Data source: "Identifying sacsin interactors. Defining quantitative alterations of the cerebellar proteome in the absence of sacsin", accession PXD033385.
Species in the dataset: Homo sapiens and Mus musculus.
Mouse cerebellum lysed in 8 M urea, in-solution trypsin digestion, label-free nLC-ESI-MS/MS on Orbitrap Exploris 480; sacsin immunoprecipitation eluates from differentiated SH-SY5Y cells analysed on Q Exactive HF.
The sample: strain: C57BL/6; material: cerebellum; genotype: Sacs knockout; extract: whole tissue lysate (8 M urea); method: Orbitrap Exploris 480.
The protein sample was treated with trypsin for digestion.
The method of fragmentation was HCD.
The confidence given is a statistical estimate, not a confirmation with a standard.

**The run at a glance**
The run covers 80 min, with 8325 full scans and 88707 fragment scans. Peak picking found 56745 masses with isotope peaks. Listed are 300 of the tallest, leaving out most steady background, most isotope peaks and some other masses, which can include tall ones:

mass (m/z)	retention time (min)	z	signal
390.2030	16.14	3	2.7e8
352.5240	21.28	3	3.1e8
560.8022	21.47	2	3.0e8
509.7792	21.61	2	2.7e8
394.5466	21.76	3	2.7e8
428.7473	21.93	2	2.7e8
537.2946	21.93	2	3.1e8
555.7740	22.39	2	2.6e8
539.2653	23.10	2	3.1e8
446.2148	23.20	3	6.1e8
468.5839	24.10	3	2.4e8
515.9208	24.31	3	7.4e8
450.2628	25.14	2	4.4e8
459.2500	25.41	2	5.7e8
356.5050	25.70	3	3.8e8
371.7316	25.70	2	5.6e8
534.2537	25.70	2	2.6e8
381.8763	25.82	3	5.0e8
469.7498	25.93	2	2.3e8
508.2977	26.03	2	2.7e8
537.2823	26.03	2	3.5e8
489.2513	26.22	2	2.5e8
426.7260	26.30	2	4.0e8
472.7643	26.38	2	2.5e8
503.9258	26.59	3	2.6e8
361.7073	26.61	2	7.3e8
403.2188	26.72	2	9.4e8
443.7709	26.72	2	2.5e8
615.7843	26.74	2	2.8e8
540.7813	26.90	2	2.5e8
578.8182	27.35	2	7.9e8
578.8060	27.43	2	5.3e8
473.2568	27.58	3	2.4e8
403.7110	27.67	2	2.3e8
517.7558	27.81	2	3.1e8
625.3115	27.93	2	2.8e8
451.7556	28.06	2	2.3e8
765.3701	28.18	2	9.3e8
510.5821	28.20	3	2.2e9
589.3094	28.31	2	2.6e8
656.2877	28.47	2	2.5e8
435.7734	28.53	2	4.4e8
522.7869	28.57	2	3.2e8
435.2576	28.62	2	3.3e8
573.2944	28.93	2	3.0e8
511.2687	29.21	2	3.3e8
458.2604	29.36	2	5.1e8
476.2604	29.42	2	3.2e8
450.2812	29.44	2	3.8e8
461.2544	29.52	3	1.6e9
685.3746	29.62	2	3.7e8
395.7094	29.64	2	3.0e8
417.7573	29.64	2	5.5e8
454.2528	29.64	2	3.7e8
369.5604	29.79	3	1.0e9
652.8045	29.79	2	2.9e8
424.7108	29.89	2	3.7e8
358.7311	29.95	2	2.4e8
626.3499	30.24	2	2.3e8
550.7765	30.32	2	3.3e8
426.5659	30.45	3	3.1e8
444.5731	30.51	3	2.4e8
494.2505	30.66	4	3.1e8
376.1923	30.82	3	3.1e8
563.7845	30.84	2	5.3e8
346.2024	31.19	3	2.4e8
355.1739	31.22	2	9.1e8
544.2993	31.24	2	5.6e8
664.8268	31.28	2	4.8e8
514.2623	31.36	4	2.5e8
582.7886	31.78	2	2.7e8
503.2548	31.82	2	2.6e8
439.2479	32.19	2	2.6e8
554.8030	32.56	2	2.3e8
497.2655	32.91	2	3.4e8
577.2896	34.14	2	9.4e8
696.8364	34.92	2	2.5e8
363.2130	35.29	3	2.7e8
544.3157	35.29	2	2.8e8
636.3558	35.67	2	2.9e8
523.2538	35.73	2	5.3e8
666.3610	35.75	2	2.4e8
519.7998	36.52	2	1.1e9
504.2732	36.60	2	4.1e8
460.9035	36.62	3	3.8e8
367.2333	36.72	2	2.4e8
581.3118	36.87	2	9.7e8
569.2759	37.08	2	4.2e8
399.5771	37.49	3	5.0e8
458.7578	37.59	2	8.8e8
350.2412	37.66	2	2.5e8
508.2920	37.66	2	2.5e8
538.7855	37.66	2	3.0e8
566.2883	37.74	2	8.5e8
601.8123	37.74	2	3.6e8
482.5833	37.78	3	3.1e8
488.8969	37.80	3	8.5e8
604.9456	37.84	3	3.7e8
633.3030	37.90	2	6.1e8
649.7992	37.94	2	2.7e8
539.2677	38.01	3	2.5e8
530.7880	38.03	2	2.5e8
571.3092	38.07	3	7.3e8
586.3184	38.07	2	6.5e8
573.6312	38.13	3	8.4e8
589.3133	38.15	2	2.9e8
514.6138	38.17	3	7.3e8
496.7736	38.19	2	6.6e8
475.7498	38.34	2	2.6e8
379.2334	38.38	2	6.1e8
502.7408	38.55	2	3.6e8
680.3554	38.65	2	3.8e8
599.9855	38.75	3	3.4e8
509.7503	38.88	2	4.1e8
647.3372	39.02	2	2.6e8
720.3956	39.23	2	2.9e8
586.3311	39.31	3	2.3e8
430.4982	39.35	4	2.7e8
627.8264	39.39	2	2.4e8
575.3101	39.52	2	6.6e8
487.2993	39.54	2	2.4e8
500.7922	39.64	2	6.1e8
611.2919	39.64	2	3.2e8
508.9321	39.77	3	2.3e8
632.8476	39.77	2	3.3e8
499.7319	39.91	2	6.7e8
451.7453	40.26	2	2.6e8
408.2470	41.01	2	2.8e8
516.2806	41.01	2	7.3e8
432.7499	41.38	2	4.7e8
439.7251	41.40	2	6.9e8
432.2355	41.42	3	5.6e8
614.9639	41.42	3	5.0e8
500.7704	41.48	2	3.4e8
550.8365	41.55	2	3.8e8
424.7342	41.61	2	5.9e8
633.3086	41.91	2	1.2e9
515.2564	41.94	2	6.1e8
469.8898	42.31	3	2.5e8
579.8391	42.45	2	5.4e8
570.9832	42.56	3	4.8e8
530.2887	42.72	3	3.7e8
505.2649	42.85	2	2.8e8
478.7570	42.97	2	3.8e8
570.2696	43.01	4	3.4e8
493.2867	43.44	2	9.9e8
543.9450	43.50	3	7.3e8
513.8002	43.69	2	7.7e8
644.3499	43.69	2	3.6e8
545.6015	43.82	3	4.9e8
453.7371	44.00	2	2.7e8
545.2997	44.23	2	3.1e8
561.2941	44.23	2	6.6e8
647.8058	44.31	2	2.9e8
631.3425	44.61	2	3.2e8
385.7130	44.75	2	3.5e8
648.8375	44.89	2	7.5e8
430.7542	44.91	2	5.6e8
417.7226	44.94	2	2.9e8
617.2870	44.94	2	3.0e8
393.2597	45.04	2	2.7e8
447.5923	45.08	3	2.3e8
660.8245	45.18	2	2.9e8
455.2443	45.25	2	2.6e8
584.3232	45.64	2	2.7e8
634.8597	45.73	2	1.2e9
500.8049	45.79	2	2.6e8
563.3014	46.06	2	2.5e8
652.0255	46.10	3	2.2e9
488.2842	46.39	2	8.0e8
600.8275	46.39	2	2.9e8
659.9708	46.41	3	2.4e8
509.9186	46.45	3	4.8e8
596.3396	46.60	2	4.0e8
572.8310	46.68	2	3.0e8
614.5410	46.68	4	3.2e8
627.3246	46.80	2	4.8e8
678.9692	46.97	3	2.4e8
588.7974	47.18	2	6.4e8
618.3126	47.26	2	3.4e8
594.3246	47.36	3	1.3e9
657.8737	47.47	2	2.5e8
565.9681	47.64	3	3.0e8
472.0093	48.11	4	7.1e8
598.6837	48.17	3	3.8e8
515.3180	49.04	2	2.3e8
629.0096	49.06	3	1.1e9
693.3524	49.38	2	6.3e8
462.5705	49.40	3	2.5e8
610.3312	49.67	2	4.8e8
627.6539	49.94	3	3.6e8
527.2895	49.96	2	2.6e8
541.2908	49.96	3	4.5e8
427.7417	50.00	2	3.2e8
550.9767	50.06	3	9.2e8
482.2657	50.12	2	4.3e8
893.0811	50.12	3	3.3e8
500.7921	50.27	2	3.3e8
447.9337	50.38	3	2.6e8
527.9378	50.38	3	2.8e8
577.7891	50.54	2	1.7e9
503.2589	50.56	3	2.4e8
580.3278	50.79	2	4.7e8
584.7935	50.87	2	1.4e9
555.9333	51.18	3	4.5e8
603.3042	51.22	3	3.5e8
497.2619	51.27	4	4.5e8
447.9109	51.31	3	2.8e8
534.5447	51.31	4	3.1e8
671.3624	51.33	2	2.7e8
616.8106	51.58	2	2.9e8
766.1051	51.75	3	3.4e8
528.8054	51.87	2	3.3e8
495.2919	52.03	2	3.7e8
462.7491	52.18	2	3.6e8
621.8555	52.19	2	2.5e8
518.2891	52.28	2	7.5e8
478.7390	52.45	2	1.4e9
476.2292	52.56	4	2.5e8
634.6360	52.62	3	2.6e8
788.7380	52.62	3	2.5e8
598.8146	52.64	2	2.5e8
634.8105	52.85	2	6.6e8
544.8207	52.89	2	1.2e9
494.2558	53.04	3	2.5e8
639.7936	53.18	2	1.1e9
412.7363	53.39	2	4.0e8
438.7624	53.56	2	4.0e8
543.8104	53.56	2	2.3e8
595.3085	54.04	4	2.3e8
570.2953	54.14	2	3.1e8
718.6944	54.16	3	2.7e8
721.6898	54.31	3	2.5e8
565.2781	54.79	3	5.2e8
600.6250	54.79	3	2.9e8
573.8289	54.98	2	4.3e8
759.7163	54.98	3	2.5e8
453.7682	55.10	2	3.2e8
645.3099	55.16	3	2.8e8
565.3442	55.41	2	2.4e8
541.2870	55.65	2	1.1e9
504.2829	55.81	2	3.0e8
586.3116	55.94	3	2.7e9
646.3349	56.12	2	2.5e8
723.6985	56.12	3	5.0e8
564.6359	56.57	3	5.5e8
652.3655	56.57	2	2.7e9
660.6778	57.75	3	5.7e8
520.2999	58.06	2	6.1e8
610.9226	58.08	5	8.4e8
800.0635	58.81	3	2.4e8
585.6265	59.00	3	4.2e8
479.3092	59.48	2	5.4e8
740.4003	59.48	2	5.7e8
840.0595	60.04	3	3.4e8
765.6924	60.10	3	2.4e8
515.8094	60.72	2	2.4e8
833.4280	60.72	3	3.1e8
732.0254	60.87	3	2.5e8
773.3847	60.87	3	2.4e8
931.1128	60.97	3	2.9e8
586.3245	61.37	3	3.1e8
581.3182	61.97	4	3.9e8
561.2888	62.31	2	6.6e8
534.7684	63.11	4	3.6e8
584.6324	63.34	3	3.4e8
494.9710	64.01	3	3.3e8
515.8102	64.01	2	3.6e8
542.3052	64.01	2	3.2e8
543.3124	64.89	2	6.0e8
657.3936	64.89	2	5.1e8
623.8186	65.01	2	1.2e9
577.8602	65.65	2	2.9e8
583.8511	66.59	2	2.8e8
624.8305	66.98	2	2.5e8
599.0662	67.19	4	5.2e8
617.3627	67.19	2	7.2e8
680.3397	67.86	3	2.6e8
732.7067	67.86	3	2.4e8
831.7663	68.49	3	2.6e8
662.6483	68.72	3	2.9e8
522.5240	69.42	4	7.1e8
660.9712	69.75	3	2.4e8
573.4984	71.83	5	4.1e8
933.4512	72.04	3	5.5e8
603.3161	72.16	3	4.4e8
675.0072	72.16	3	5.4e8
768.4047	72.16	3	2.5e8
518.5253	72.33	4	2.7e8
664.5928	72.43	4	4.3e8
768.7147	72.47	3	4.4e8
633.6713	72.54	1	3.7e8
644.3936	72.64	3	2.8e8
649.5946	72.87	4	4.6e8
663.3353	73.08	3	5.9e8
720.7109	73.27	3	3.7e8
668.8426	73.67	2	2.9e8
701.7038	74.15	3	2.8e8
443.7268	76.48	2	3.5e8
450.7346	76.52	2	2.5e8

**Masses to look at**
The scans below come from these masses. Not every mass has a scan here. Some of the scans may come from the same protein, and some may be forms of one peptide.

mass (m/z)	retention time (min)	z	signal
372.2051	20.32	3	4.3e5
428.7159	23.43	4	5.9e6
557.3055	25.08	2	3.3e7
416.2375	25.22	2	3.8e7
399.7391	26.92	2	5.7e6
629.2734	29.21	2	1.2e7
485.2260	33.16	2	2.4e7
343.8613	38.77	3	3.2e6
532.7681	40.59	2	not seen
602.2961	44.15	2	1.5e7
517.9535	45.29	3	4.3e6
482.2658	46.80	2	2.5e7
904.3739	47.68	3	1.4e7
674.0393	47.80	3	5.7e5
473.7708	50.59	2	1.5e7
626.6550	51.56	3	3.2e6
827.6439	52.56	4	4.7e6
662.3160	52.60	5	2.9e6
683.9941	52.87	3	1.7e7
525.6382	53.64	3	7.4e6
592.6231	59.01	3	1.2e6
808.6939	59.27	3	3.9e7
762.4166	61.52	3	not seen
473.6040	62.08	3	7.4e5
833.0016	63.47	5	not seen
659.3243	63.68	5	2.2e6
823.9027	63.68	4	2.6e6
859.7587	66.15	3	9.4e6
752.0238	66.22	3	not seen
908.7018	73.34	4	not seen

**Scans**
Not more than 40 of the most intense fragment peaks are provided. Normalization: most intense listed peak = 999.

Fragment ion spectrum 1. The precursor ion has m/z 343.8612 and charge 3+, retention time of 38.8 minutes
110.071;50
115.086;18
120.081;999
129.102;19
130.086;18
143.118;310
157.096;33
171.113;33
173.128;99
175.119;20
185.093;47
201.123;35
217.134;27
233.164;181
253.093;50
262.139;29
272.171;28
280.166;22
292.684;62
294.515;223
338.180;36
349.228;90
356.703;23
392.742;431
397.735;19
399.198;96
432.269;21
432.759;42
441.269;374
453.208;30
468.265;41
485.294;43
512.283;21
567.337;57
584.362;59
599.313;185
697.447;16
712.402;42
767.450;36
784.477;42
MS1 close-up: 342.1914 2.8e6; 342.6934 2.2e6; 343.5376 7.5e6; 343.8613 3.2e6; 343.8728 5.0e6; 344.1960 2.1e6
Rank 1: GLFISIHDK
Conf.: good, 90%
Next best: none
Annotated peaks: 262.14 is y2 | 399.20 is y3 | 512.28 is y4 | 599.31 is y5 | 712.40 is y6 | 356.70 is y6²⁺ | 171.11 is b2 | 129.10 is y1-H2O | 130.09 is y1-NH3 | 143.12 is a2 | 173.13 is IS-CO internal | 201.12 is IS internal | 253.09 is HD internal | 338.18 is SIH internal | 453.21 is SIHD internal | 110.07 is immonium H | 120.08 is immonium F

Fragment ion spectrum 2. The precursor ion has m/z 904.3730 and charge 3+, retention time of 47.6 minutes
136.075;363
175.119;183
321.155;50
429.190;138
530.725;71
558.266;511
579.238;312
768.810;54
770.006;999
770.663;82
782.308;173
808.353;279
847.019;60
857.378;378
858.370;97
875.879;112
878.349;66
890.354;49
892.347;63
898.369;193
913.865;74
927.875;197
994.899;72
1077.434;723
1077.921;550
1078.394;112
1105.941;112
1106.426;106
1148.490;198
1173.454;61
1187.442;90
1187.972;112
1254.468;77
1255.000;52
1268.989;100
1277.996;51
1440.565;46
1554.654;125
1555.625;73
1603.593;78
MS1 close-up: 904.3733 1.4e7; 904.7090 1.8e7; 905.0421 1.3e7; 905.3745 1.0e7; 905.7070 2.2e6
Rank 1: (+42.01)-MDDYRYRDNYEGYAPSDGYYR
Conf.: good, 90%
Next best: none
Annotated peaks: 175.12 is y1 | 558.27 is y4 | 857.38 is y7 | 429.19 is y7²⁺ | 1148.49 is y10 | 1554.65 is y13 | 770.01 is y18³⁺ | 808.35 is y19³⁺ | 579.24 is b8²⁺ | 782.31 is b11²⁺ | 892.35 is b13²⁺ | 927.88 is b14²⁺ | 1077.43 is b17²⁺ | 1105.94 is b18²⁺ | 1268.99 is b20²⁺ | 321.16 is y2-NH3 | 768.81 is y13-H2O²⁺ | 1254.47 is b9-NH3 | 1603.59 is b12-NH3 | 898.37 is p-H2O³⁺ | 136.08 is immonium Y

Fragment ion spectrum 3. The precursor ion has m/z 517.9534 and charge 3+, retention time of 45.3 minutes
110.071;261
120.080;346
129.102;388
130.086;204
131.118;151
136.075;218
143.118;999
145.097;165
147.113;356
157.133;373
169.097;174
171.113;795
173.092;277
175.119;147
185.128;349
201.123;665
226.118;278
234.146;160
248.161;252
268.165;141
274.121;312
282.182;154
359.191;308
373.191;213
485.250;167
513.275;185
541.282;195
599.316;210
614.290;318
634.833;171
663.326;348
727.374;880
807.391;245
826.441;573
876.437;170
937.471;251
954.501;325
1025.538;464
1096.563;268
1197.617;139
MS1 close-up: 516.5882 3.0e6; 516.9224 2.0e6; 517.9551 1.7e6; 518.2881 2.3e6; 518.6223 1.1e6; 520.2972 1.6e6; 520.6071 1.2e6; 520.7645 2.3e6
Rank 1: VALATAAQVLENHSK
Conf.: firm, 99%
Next best: none
Annotated peaks: 147.11 is y1 | 234.15 is y2 | 485.25 is y4 | 614.29 is y5 | 727.37 is y6 | 826.44 is y7 | 954.50 is y8 | 1025.54 is y9 | 513.28 is y9²⁺ | 1096.56 is y10 | 1197.62 is y11 | 599.32 is y11²⁺ | 634.83 is y12²⁺ | 171.11 is b2 | 129.10 is y1-H2O | 130.09 is y1-NH3 | 937.47 is y8-NH3 | 143.12 is a2 | 145.10 is AT-CO internal | 157.13 is AL-CO internal | 173.09 is AT internal | 185.13 is AL internal | 110.07 is immonium H

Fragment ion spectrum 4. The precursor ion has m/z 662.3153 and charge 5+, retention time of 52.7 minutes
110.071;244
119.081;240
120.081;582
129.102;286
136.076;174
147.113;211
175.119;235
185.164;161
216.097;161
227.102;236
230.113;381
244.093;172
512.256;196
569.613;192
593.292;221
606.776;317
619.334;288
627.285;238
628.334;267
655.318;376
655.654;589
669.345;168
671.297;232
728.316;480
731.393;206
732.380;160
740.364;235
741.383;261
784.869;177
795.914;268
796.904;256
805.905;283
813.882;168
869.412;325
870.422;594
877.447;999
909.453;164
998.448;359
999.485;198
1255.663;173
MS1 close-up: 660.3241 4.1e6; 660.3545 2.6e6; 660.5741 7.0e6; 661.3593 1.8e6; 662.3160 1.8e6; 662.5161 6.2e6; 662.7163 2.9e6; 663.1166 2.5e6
Rank 1: EAGRLTQKEEIPEEELNEDVEEIDHAER
Conf.: firm, 99%
Next best: none
Annotated peaks: 175.12 is y1 | 512.26 is y4 | 627.29 is y5 | 740.36 is y6 | 869.41 is y7 | 998.45 is y8 | 606.78 is y10²⁺ | 671.30 is y11²⁺ | 728.32 is y12²⁺ | 784.87 is y13²⁺ | 628.33 is b6 | 1255.66 is b11 | 741.38 is b13²⁺ | 805.91 is b14²⁺ | 870.42 is b15²⁺ | 619.33 is b11-H2O²⁺ | 732.38 is b13-H2O²⁺ | 796.90 is b14-H2O²⁺ | 230.11 is a3 | 216.10 is NE-CO internal | 227.10 is PE internal | 244.09 is NE internal | 110.07 is immonium H

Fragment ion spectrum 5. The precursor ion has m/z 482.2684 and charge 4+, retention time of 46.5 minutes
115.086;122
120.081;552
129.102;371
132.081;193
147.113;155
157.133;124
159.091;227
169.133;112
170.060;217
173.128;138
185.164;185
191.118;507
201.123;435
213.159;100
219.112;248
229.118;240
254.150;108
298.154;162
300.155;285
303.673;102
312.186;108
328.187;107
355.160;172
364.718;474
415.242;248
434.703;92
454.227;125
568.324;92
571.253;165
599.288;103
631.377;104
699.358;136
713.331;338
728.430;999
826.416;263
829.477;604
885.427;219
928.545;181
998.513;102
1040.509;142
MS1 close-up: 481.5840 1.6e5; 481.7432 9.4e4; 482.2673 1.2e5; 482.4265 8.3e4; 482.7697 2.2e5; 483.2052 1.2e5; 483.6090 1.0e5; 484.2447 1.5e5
Rank 1: WKPVGMADLVTPEQVKK
Conf.: firm, 99%
Next best: none
Annotated peaks: 147.11 is y1 | 631.38 is y5 | 728.43 is y6 | 364.72 is y6²⁺ | 829.48 is y7 | 415.24 is y7²⁺ | 928.55 is y8 | 568.32 is b5 | 699.36 is b6 | 885.43 is b8 | 998.51 is b9 | 129.10 is y1-H2O | 298.15 is b2-NH3 | 434.70 is b8-NH3²⁺ | 173.13 is VT-CO internal | 185.16 is LV-CO internal | 201.12 is VT internal | 213.16 is LV internal | 229.12 is DL internal | 254.15 is PVG internal | 300.16 is ADL internal | 328.19 is DLV internal | 355.16 is PEQ internal | 454.23 is PEQV internal | 571.25 is PVGMAD internal | 159.09 is immonium W
Further peaks fit a co-eluting peptide: AFALDVINSAHER (3+), giving 219.11 is b2 | 599.29 is y5 | 713.33 is y6 | 826.42 is y7 | 1040.51 is y9

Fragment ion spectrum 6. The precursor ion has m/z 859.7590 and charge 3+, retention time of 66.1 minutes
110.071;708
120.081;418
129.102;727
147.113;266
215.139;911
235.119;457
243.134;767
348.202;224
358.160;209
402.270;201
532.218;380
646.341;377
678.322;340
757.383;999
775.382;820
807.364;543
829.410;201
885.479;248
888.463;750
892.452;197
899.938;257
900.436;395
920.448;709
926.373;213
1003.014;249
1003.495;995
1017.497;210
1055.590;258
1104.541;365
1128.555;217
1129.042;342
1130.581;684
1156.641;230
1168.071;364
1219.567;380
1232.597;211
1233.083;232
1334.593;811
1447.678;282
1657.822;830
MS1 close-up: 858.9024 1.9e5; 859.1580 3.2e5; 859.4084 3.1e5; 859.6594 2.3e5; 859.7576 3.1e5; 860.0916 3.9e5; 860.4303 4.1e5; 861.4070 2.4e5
Rank 1: IEDSQPHIPLIDDTDLEEDAALK
Conf.: firm, 99%
Next best: none
Annotated peaks: 147.11 is y1 | 402.27 is y4 | 646.34 is y6 | 775.38 is y7 | 888.46 is y8 | 1003.50 is y9 | 1104.54 is y10 | 1219.57 is y11 | 1334.59 is y12 | 1447.68 is y13 | 1657.82 is y15 | 829.41 is y15²⁺ | 1003.01 is y18²⁺ | 1168.07 is y21²⁺ | 1232.60 is y22²⁺ | 243.13 is b2 | 358.16 is b3 | 807.36 is b7 | 920.45 is b8 | 1017.50 is b9 | 1130.58 is b10 | 129.10 is y1-H2O | 215.14 is a2 | 892.45 is a8 | 235.12 is PH internal | 348.20 is PHI internal | 110.07 is immonium H
Further peaks fit a co-eluting peptide: EGSSHNWQHITDQIGMFC(+57.02)FTGLKPEQVER (4+), giving 757.38 is y6 | 885.48 is y7 | 926.37 is b8 | 1055.59 is y9

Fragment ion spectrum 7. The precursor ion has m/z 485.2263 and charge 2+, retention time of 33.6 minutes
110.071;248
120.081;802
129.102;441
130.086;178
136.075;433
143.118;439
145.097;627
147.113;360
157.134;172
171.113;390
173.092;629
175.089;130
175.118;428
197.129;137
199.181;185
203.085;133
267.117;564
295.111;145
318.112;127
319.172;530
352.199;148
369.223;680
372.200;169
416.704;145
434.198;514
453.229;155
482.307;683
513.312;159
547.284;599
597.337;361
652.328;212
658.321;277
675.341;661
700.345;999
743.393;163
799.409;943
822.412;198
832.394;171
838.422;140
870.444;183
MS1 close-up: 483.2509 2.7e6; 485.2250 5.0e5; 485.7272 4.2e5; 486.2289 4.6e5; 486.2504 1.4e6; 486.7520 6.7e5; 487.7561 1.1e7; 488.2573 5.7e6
Rank 1: M(+15.99)FQIDSGR
Conf.: firm, 99%
Next best: none
Annotated peaks: 175.12 is y1 | 319.17 is y3 | 434.20 is y4 | 547.28 is y5 | 675.34 is y6 | 822.41 is y7 | 295.11 is b2 | 658.32 is y6-NH3 | 267.12 is a2 | 453.23 is p-CH4SO²⁺ | 120.08 is immonium F

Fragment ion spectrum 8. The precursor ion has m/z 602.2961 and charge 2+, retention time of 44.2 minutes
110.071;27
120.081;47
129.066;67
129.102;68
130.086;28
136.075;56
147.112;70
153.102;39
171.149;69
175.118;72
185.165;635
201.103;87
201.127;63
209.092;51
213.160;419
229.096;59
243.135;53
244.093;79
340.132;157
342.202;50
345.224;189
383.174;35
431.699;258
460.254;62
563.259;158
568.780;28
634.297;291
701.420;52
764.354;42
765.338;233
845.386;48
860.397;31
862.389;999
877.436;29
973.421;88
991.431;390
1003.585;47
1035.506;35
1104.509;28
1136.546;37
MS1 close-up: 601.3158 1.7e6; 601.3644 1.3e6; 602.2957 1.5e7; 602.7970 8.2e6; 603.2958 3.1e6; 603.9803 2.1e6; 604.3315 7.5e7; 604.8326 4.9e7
Rank 1: VIEPMACDGLR
Conf.: firm, 99%
Next best: none
Annotated peaks: 175.12 is y1 | 345.22 is y3 | 460.25 is y4 | 563.26 is y5 | 634.30 is y6 | 765.34 is y7 | 383.17 is y7²⁺ | 862.39 is y8 | 431.70 is y8²⁺ | 991.43 is y9 | 1104.51 is y10 | 213.16 is b2 | 342.20 is b3 | 973.42 is y9-H2O | 185.17 is a2 | 243.14 is IE internal

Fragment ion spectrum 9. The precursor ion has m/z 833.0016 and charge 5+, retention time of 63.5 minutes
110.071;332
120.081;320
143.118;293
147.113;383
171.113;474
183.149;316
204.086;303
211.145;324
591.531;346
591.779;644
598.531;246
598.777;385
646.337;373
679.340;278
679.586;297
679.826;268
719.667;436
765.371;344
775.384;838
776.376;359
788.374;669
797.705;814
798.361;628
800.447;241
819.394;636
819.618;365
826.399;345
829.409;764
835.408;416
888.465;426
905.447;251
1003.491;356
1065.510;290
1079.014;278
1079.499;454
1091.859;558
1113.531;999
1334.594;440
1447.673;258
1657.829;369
Against scan 6, this peptide measures about 1583.72 Da heavier. Recurring here: that scan's y6, y7, y8, y9, y12, y13, y15 and y15²⁺.
Rank 1: TSIHNFM(+15.99)AHPEFRIEDSQPHIPLIDDTDLEEDAALK
Conf.: good, 90%
Next best: none
Annotated peaks: 147.11 is y1 | 646.34 is y6 | 775.38 is y7 | 888.47 is y8 | 1003.49 is y9 | 1334.59 is y12 | 1447.67 is y13 | 1657.83 is y15 | 829.41 is y15²⁺ | 1079.01 is b18²⁺ | 719.67 is b18³⁺ | 797.71 is b20³⁺ | 835.41 is b21³⁺ | 905.45 is b23³⁺ | 1091.86 is b28³⁺ | 183.15 is IP-CO internal | 211.15 is IP internal | 110.07 is immonium H | 120.08 is immonium F

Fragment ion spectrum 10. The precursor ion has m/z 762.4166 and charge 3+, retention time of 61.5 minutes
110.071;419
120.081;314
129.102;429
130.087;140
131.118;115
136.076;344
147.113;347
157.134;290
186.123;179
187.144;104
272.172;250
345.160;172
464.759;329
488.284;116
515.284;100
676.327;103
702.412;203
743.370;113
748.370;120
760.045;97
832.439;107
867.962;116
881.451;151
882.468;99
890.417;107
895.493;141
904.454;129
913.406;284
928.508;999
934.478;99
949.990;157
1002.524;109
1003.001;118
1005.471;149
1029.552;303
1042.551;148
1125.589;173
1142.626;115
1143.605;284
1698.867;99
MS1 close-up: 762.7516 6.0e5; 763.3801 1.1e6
Rank 1: GKLTPSPVDFTITPETLQNVK
Conf.: good, 90%
Next best: none
Annotated peaks: 147.11 is y1 | 488.28 is y4 | 702.41 is y6 | 928.51 is y8 | 464.76 is y8²⁺ | 1029.55 is y9 | 515.28 is y9²⁺ | 1142.63 is y10 | 186.12 is b2 | 895.49 is b9 | 1042.55 is b10 | 1143.61 is b11 | 129.10 is y1-H2O | 130.09 is y1-NH3 | 934.48 is y17-H2O²⁺ | 1125.59 is b11-H2O | 120.08 is immonium F

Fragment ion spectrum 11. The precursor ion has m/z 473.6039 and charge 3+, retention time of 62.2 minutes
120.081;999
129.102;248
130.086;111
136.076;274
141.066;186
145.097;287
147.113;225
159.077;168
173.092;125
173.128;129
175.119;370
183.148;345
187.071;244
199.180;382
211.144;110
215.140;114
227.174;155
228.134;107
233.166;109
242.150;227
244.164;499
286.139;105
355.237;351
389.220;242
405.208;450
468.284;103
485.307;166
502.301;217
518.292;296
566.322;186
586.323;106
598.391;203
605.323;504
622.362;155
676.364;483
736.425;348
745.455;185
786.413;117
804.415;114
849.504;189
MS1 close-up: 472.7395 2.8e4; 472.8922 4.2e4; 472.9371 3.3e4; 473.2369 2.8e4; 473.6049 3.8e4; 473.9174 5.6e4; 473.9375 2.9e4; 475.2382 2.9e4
Rank 1: LIQFLQASITER
Conf.: firm, 99%
Next best: none
Annotated peaks: 175.12 is y1 | 405.21 is y3 | 518.29 is y4 | 605.32 is y5 | 676.36 is y6 | 804.42 is y7 | 227.17 is b2 | 355.24 is b3 | 502.30 is b4 | 786.41 is y7-H2O | 199.18 is a2 | 141.07 is AS-H2O internal | 159.08 is AS internal | 215.14 is IT internal | 242.15 is IQ internal | 389.22 is IQF internal | 120.08 is immonium F

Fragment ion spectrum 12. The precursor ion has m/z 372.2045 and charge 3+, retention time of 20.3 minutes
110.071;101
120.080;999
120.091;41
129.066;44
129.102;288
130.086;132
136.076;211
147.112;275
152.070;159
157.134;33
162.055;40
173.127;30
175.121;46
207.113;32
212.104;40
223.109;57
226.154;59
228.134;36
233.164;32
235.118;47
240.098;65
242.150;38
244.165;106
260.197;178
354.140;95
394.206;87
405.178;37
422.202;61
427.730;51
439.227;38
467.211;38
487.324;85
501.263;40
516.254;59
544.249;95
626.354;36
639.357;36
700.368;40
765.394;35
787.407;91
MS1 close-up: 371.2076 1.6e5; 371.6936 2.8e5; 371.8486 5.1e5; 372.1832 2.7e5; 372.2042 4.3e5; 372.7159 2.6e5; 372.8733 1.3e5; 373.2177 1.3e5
Rank 1: IFSQHLQNK
Conf.: tentative, 60%
Next best: none
Annotated peaks: 147.11 is y1 | 639.36 is y5 | 501.26 is y8²⁺ | 427.73 is b7²⁺ | 129.10 is y1-H2O | 130.09 is y1-NH3 | 233.16 is a2 | 242.15 is LQ internal | 110.07 is immonium H | 120.08 is immonium F

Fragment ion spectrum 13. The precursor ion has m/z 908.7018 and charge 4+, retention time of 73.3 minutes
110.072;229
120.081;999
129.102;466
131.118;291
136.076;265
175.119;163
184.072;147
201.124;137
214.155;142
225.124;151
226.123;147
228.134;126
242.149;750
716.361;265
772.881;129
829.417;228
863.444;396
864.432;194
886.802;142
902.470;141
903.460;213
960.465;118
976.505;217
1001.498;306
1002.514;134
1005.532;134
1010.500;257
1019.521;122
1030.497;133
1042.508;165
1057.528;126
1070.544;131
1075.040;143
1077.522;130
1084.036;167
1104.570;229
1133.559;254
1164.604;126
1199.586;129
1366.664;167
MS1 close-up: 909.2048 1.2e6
Rank 1: NAPLHSPPSEHYTIIFNTFVMMQLFNEINAR
Conf.: good, 90%
Next best: none
Annotated peaks: 175.12 is y1 | 716.36 is y6 | 863.44 is y7 | 976.51 is y8 | 1104.57 is y9 | 1366.66 is y11 | 1030.50 is b10 | 772.88 is b14²⁺ | 829.42 is b15²⁺ | 1010.50 is b18²⁺ | 1084.04 is b19²⁺ | 1133.56 is b20²⁺ | 1001.50 is b18-H2O²⁺ | 1075.04 is b19-H2O²⁺ | 214.16 is QL-CO internal | 228.13 is IN internal | 242.15 is QL internal | 110.07 is immonium H | 120.08 is immonium F | 136.08 is immonium Y

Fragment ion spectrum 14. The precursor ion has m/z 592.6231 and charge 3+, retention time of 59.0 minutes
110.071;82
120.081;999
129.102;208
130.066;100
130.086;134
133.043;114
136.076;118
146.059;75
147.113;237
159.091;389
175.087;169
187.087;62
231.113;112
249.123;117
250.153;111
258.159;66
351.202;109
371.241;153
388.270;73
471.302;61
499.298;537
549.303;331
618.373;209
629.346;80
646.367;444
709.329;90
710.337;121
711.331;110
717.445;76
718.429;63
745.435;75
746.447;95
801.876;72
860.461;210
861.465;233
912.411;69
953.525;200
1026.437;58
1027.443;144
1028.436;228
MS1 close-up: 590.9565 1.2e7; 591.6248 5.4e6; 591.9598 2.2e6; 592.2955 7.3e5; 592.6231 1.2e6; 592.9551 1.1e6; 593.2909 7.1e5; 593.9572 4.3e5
Rank 1: EFWVNM(+15.99)PNLMTHLK
Conf.: tentative, 60%
Next best: none
Annotated peaks: 147.11 is y1 | 629.35 is y5 | 953.53 is y8 | 129.10 is y1-H2O | 130.09 is y1-NH3 | 249.12 is a2 | 110.07 is immonium H | 120.08 is immonium F | 159.09 is immonium W

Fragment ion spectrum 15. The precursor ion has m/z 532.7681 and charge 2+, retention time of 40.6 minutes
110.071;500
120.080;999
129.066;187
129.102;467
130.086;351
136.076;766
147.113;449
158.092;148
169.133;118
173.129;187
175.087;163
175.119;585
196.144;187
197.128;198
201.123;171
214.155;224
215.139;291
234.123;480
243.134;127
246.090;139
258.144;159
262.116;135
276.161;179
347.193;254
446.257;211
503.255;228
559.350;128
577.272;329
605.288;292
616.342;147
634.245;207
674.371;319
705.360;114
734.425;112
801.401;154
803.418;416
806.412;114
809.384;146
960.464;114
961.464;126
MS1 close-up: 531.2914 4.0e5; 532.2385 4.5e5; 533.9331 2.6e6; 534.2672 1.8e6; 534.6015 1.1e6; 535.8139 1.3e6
Rank 1: NFEDIVAEK
Conf.: firm, 99%
Next best: none
Annotated peaks: 147.11 is y1 | 276.16 is y2 | 347.19 is y3 | 446.26 is y4 | 559.35 is y5 | 674.37 is y6 | 803.42 is y7 | 262.12 is b2 | 129.10 is y1-H2O | 130.09 is y1-NH3 | 258.14 is y2-H2O | 234.12 is a2 | 120.08 is immonium F

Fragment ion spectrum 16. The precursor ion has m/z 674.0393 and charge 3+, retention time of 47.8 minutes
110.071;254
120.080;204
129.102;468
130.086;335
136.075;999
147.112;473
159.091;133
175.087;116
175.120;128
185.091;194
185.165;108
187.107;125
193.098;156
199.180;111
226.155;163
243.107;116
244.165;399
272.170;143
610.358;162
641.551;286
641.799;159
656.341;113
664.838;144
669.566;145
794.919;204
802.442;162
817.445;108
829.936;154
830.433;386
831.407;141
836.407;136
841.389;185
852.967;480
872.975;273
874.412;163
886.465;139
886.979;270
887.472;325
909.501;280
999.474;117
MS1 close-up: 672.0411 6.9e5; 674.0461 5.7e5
Rank 1: not identified

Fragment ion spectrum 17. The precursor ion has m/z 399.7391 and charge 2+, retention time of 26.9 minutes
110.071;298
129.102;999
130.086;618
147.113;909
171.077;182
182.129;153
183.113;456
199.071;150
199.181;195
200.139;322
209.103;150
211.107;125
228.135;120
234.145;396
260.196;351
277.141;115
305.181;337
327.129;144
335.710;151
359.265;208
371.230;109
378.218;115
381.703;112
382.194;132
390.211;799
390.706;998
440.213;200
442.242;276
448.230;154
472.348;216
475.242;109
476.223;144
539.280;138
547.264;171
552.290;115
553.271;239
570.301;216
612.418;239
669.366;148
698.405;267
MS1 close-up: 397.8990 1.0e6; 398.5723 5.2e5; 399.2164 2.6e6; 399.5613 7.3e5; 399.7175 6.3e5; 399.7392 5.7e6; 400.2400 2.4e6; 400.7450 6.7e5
Rank 1: GAS(-18.01)EIVLK
Conf.: tentative, 50%
Next best: GASE(-18.01)IVLK [tentative, 40%]
Positional isomers that this scan does not fully resolve.
Annotated peaks (best match): 147.11 is y1 | 260.20 is y2 | 359.27 is y3 | 472.35 is y4 | 335.71 is y6²⁺ | 371.23 is y7²⁺ | 327.13 is b4 | 440.21 is b5 | 539.28 is b6 | 129.10 is y1-H2O | 130.09 is y1-NH3

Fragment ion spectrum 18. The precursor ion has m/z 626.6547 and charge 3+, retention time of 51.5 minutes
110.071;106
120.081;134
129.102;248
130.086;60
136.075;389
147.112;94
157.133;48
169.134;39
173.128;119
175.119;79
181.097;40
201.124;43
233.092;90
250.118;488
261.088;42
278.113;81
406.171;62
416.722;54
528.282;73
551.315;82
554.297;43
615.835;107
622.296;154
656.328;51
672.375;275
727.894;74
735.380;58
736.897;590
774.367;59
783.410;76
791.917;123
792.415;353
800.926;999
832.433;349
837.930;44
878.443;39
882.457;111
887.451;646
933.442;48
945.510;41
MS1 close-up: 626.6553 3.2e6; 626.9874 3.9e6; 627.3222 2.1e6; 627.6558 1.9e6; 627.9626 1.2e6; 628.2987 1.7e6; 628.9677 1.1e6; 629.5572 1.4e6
Rank 1: NYQELERIPLSQMTR
Conf.: firm, 99%
Next best: none
Annotated peaks: 175.12 is y1 | 622.30 is y5 | 735.38 is y6 | 832.43 is y7 | 416.72 is y7²⁺ | 945.51 is y8 | 551.32 is y9²⁺ | 615.84 is y10²⁺ | 672.38 is y11²⁺ | 736.90 is y12²⁺ | 800.93 is y13²⁺ | 882.46 is y14²⁺ | 278.11 is b2 | 406.17 is b3 | 933.44 is b7 | 727.89 is y12-H2O²⁺ | 791.92 is y13-H2O²⁺ | 792.42 is y13-NH3²⁺ | 261.09 is b2-NH3 | 250.12 is a2 | 173.13 is LS-CO internal | 201.12 is LS internal | 136.08 is immonium Y

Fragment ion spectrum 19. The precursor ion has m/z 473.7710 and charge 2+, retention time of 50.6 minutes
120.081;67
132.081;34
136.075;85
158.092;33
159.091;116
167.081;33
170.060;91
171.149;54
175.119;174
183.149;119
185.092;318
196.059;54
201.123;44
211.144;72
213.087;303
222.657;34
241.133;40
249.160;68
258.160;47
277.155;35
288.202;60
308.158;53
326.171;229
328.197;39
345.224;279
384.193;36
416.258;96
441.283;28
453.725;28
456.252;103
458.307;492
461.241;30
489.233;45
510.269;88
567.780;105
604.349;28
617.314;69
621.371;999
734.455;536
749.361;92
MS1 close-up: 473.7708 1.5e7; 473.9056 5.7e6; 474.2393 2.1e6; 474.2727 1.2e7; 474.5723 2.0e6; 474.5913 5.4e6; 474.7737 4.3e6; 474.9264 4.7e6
Rank 1: DPLYIGLR
Conf.: firm, 99%
Next best: none
Annotated peaks: 175.12 is y1 | 288.20 is y2 | 345.22 is y3 | 458.31 is y4 | 621.37 is y5 | 734.46 is y6 | 416.26 is y7²⁺ | 213.09 is b2 | 326.17 is b3 | 489.23 is b4 | 158.09 is y1-NH3 | 328.20 is y3-NH3 | 441.28 is y4-NH3 | 604.35 is y5-NH3 | 308.16 is b3-H2O | 185.09 is a2 | 461.24 is a4 | 183.15 is PL-CO internal | 211.14 is PL internal | 249.16 is LY-CO internal | 277.16 is LY internal | 136.08 is immonium Y

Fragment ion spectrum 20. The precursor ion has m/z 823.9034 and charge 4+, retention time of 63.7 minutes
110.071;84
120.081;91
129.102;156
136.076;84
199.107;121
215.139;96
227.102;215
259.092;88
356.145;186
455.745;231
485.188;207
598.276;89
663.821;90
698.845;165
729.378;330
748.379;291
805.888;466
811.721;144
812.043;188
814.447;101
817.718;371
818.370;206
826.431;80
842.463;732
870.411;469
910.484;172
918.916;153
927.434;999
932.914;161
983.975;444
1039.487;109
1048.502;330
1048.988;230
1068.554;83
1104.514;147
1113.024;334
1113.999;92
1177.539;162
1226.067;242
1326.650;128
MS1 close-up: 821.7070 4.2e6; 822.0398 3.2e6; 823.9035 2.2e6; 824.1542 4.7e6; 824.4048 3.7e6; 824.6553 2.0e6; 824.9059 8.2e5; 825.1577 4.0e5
Rank 1: LTQKEEIPEEELNEDVEEIDHAERELR
Conf.: firm, 99%
Next best: none
Annotated peaks: 910.48 is y7 | 455.75 is y7²⁺ | 698.85 is y11²⁺ | 748.38 is y12²⁺ | 805.89 is y13²⁺ | 870.41 is y14²⁺ | 927.43 is y15²⁺ | 983.98 is y16²⁺ | 1048.50 is y17²⁺ | 1113.02 is y18²⁺ | 1177.54 is y19²⁺ | 1226.07 is y20²⁺ | 817.72 is y20³⁺ | 215.14 is b2 | 729.38 is b6 | 842.46 is b7 | 1068.55 is b9 | 1326.65 is b11 | 663.82 is b11²⁺ | 918.92 is y15-NH3²⁺ | 1039.49 is y17-H2O²⁺ | 1104.51 is y18-NH3²⁺ | 199.11 is PE-CO internal | 227.10 is PE internal | 259.09 is EE internal | 356.15 is PEE internal | 485.19 is PEEE internal | 598.28 is PEEEL internal | 110.07 is immonium H

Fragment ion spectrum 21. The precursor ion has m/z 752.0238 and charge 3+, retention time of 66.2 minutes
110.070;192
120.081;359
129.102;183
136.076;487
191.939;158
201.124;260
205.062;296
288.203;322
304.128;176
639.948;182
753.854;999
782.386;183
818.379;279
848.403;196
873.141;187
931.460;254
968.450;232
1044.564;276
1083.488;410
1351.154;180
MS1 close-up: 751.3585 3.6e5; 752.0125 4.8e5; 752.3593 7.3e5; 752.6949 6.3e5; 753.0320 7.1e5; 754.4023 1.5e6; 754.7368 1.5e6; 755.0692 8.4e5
Rank 1: none found

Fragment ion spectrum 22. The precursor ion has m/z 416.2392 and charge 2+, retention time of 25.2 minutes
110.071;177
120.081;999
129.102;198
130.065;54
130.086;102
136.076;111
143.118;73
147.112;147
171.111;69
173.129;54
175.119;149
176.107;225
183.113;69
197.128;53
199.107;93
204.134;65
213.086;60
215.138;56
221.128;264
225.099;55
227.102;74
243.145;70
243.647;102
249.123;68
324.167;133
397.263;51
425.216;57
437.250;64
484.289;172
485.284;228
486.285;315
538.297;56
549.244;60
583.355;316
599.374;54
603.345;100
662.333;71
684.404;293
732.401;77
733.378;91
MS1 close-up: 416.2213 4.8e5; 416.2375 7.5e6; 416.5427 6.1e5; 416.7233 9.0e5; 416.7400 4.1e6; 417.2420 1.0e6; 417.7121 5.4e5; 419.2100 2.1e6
Rank 1: FTVSHIK
Conf.: tentative, 50%
Next best: FTVSHLK [tentative, 50%]
I/L variants: identical fragment masses.
Annotated peaks (best match): 147.11 is y1 | 484.29 is y4 | 583.36 is y5 | 684.40 is y6 | 249.12 is b2 | 129.10 is y1-H2O | 130.09 is y1-NH3 | 221.13 is a2 | 225.10 is SH internal | 324.17 is VSH internal | 425.22 is TVSH internal | 437.25 is VSHI internal | 110.07 is immonium H | 120.08 is immonium F

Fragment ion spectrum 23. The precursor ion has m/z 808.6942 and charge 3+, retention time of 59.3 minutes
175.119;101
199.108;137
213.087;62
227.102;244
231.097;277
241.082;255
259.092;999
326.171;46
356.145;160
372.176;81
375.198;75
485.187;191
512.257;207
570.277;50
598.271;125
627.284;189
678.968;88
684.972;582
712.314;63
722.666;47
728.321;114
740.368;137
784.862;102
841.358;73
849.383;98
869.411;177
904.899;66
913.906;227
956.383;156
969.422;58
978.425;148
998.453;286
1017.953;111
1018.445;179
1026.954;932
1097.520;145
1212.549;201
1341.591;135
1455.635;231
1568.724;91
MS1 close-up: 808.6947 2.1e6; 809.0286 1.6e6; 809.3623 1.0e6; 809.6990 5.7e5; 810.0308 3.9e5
Relative to scan 4, the neutral mass is about 883.48 Da lighter. The peaks in common include scan 4's y1, y4, y5, y6, y7, y8, y12²⁺ and y13²⁺. Moved by the same mass: scan 4's b11 to 372.18 (b3 here).
Rank 1: EEIPEEELNEDVEEIDHAER
Conf.: firm, 99%
Next best: none
Annotated peaks: 175.12 is y1 | 375.20 is y3 | 512.26 is y4 | 627.28 is y5 | 740.37 is y6 | 869.41 is y7 | 998.45 is y8 | 1097.52 is y9 | 1341.59 is y11 | 1455.64 is y12 | 728.32 is y12²⁺ | 1568.72 is y13 | 784.86 is y13²⁺ | 849.38 is y14²⁺ | 913.91 is y15²⁺ | 978.43 is y16²⁺ | 1026.95 is y17²⁺ | 684.97 is y17³⁺ | 722.67 is y18³⁺ | 259.09 is b2 | 372.18 is b3 | 598.27 is b5 | 904.90 is y15-H2O²⁺ | 969.42 is y16-H2O²⁺ | 1017.95 is y17-H2O²⁺ | 1018.45 is y17-NH3²⁺ | 241.08 is b2-H2O | 231.10 is a2 | 570.28 is a5 | 199.11 is PE-CO internal | 227.10 is PE internal | 356.15 is PEE internal | 485.19 is PEEE internal | 712.31 is PEEELN internal

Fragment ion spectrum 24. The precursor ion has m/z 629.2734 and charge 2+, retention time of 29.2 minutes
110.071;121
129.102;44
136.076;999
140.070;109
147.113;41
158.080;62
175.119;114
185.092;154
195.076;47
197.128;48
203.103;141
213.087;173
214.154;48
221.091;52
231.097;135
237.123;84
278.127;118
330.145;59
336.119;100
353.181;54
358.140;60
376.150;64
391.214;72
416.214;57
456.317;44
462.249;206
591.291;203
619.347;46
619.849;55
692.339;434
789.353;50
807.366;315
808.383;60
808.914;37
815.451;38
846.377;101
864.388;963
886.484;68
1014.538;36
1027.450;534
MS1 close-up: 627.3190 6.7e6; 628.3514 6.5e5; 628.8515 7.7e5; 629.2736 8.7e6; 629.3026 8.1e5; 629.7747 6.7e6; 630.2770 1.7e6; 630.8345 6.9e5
Rank 1: ETYGDTEAICR
Conf.: firm, 99%
Next best: none
Annotated peaks: 175.12 is y1 | 278.13 is y2 | 391.21 is y3 | 462.25 is y4 | 591.29 is y5 | 692.34 is y6 | 807.37 is y7 | 864.39 is y8 | 1027.45 is y9 | 231.10 is b2 | 789.35 is y7-H2O | 846.38 is y8-H2O | 213.09 is b2-H2O | 376.15 is b3-H2O | 203.10 is a2 | 221.09 is YG internal | 336.12 is YGD internal | 136.08 is immonium Y

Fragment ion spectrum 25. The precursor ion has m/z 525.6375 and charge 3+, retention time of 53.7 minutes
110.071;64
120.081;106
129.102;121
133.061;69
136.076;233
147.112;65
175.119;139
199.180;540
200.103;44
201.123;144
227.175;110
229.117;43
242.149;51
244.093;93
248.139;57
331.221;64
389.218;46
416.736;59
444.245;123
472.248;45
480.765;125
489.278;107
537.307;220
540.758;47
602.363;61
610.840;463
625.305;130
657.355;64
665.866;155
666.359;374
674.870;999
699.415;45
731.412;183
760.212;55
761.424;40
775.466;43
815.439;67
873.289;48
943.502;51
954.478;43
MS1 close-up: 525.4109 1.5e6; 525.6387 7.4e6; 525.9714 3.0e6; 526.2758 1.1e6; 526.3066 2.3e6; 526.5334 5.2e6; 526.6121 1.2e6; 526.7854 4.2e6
Relative to scan 11, the neutral mass is about 156.10 Da heavier. Recurring here: scan 11's b2 and y1. Shifted by that mass: scan 11's y5 to 761.42 (y6 here).
Rank 1: LIQFLQASITERR
Conf.: firm, 99%
Next best: none
Annotated peaks: 175.12 is y1 | 331.22 is y2 | 761.42 is y6 | 416.74 is y7²⁺ | 480.77 is y8²⁺ | 537.31 is y9²⁺ | 610.84 is y10²⁺ | 674.87 is y11²⁺ | 731.41 is y12²⁺ | 227.18 is b2 | 815.44 is y7-NH3 | 943.50 is y8-NH3 | 472.25 is y8-NH3²⁺ | 665.87 is y11-H2O²⁺ | 666.36 is y11-NH3²⁺ | 199.18 is a2 | 200.10 is QA internal | 201.12 is SI internal | 242.15 is IQ internal | 389.22 is IQF internal | 120.08 is immonium F

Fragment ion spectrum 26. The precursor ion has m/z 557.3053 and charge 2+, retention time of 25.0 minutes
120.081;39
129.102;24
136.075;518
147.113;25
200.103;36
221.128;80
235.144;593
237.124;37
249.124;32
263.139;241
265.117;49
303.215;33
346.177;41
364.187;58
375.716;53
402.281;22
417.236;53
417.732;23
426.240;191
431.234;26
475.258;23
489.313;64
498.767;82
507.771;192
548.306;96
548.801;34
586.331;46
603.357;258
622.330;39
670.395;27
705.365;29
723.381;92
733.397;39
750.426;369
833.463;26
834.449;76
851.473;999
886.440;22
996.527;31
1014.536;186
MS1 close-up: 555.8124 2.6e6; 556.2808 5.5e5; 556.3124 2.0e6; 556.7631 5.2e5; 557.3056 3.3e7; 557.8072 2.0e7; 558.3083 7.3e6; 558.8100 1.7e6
Rank 1: VYTFNSVRK
Conf.: firm, 99%
Next best: none
Annotated peaks: 147.11 is y1 | 303.22 is y2 | 402.28 is y3 | 489.31 is y4 | 603.36 is y5 | 750.43 is y6 | 375.72 is y6²⁺ | 851.47 is y7 | 426.24 is y7²⁺ | 1014.54 is y8 | 507.77 is y8²⁺ | 263.14 is b2 | 364.19 is b3 | 129.10 is y1-H2O | 586.33 is y5-NH3 | 733.40 is y6-NH3 | 833.46 is y7-H2O | 834.45 is y7-NH3 | 417.24 is y7-H2O²⁺ | 996.53 is y8-H2O | 498.77 is y8-H2O²⁺ | 346.18 is b3-H2O | 235.14 is a2 | 548.31 is p-H2O²⁺ | 221.13 is TF-CO internal | 237.12 is YT-CO internal | 249.12 is TF internal | 265.12 is YT internal | 120.08 is immonium F | 136.08 is immonium Y

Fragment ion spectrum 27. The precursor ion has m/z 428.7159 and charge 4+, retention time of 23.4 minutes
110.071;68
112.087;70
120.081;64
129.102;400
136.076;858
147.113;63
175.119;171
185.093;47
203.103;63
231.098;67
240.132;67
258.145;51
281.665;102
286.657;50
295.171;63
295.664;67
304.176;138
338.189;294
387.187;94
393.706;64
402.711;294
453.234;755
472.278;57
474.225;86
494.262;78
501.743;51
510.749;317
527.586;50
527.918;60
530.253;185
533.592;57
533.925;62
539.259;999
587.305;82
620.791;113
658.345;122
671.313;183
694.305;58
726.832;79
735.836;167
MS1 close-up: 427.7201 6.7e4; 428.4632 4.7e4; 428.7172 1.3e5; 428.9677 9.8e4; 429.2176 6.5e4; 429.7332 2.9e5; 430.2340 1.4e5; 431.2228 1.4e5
Rank 1: IKETYGDTEAIC(+57.02)RR
Conf.: firm, 99%
Next best: none
Annotated peaks: 175.12 is y1 | 338.19 is y5²⁺ | 402.71 is y6²⁺ | 453.23 is y7²⁺ | 510.75 is y8²⁺ | 539.26 is y9²⁺ | 620.79 is y10²⁺ | 671.31 is y11²⁺ | 735.84 is y12²⁺ | 533.59 is y13³⁺ | 472.28 is b4 | 474.23 is y3-NH3 | 587.31 is y4-NH3 | 658.35 is y5-NH3 | 393.71 is y6-H2O²⁺ | 501.74 is y8-H2O²⁺ | 530.25 is y9-H2O²⁺ | 726.83 is y12-H2O²⁺ | 203.10 is ET-CO internal | 231.10 is ET internal | 240.13 is KE-H2O internal | 258.15 is KE internal | 112.09 is immonium R-NH3 | 136.08 is immonium Y | 533.93 is y13³⁺+i

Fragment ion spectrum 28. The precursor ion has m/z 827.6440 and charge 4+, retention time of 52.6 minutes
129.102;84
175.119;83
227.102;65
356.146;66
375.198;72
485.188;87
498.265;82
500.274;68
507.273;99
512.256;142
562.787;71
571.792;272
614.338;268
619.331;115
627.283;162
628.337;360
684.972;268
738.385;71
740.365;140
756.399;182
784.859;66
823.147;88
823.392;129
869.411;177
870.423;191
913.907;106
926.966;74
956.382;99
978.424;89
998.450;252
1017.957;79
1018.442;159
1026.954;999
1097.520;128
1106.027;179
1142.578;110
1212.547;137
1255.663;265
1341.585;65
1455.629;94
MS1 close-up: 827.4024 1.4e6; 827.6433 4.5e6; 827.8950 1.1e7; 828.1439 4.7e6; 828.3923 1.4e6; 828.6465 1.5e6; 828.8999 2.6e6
The same neutral mass as scan 4, in a different charge state and at about the same time. Shared peaks include that scan's b15²⁺, y1, y4, y5, y6, y7, y8 and y13²⁺.
Rank 1: EAGRLTQKEEIPEEELNEDVEEIDHAER
Conf.: firm, 99%
Next best: none
Annotated peaks: 175.12 is y1 | 375.20 is y3 | 512.26 is y4 | 627.28 is y5 | 740.37 is y6 | 869.41 is y7 | 998.45 is y8 | 1097.52 is y9 | 1212.55 is y10 | 1341.59 is y11 | 1455.63 is y12 | 784.86 is y13²⁺ | 913.91 is y15²⁺ | 978.42 is y16²⁺ | 1026.95 is y17²⁺ | 684.97 is y17³⁺ | 628.34 is b6 | 756.40 is b7 | 507.27 is b9²⁺ | 1142.58 is b10 | 571.79 is b10²⁺ | 1255.66 is b11 | 870.42 is b15²⁺ | 926.97 is b16²⁺ | 1106.03 is b19²⁺ | 1018.44 is y17-NH3²⁺ | 738.39 is b7-H2O | 498.27 is b9-H2O²⁺ | 562.79 is b10-H2O²⁺ | 619.33 is b11-H2O²⁺ | 823.15 is p-H2O⁴⁺ | 823.39 is p-NH3⁴⁺ | 227.10 is PE internal | 356.15 is PEE internal | 485.19 is PEEE internal | 500.27 is KEEI internal

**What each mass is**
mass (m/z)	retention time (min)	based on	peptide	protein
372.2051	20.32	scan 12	IFSQHLQNK (uncertain)	Pitrm1, if the peptide is right
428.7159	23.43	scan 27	IKETYGDTEAIC(+57.02)RR	Atp2b2
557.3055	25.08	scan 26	VYTFNSVRK	Atp2b2 (or a close relative)
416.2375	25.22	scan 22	FTVSHIK (I or L uncertain)	Sv2b (or a close relative)
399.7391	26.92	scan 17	GAS(-18.01)EIVLK (site uncertain)	Atp2b2
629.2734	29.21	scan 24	ETYGDTEAICR	Atp2b2
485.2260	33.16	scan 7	M(+15.99)FQIDSGR	Atp2b2
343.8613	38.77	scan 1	GLFISIHDK	Me1
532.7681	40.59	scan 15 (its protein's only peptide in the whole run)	NFEDIVAEK	Cwf19l2 (rests on one peptide)
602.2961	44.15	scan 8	VIEPMACDGLR	Atp2b2 (or a close relative)
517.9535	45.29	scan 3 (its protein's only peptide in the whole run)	VALATAAQVLENHSK	TBC1D22B (rests on one peptide)
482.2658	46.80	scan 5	WKPVGMADLVTPEQVKK	Dnajc6
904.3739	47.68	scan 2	(+42.01)-MDDYRYRDNYEGYAPSDGYYR	Sv2b
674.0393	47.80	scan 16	unknown	-
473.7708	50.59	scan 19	DPLYIGLR	Me1
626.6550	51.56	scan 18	NYQELERIPLSQMTR	Selenom
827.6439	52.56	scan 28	EAGRLTQKEEIPEEELNEDVEEIDHAER	Atp2b2
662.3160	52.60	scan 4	EAGRLTQKEEIPEEELNEDVEEIDHAER	Atp2b2
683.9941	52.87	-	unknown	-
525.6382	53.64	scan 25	LIQFLQASITERR	Plcxd3
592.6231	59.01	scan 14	EFWVNM(+15.99)PNLMTHLK (uncertain)	Sgip1, if the peptide is right
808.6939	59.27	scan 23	EEIPEEELNEDVEEIDHAER	Atp2b2
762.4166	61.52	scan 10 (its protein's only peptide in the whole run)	GKLTPSPVDFTITPETLQNVK	Vps26c (rests on one peptide)
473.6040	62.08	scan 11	LIQFLQASITER	Plcxd3
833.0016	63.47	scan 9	TSIHNFM(+15.99)AHPEFRIEDSQPHIPLIDDTDLEEDAALK	Atp2b2
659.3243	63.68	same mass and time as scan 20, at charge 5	LTQKEEIPEEELNEDVEEIDHAERELR	Atp2b2
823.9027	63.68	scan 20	LTQKEEIPEEELNEDVEEIDHAERELR	Atp2b2
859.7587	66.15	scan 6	IEDSQPHIPLIDDTDLEEDAALK	Atp2b2
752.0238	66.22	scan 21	unknown	-
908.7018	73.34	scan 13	NAPLHSPPSEHYTIIFNTFVMMQLFNEINAR	Atp2b2 (or a close relative)

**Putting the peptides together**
- Scans 1 and 19: 2 peptides of NADP-dependent malic enzyme (Me1, P06801). These scans cover residues 122-130 and 205-212 of its 572 residues.
- Scans 2 and 22: 2 peptides of Synaptic vesicle glycoprotein 2B (Sv2b, Q8BG39). These scans cover residues 1-21 and 335-341 of its 683 residues. 1 of the peptides could also come from a close relative.
- Scans 4, 6, 7, 8, 9, 13, 17, 20, 23, 24, 26, 27 and 28: 12 peptides of Plasma membrane calcium-transporting ATPase 2 (Atp2b2, Q9R0K7). These scans cover residues 46-59, 554-562, 581-588, 615-625, 931-969, 1049-1079 and 1117-1152 of its 1198 residues. 3 of the peptides could also come from a close relative.
- Scans 11 and 25: 2 peptides of PI-PLC X domain-containing protein 3 (Plcxd3, Q8BLJ3). These scans cover residues 225-237 of its 321 residues.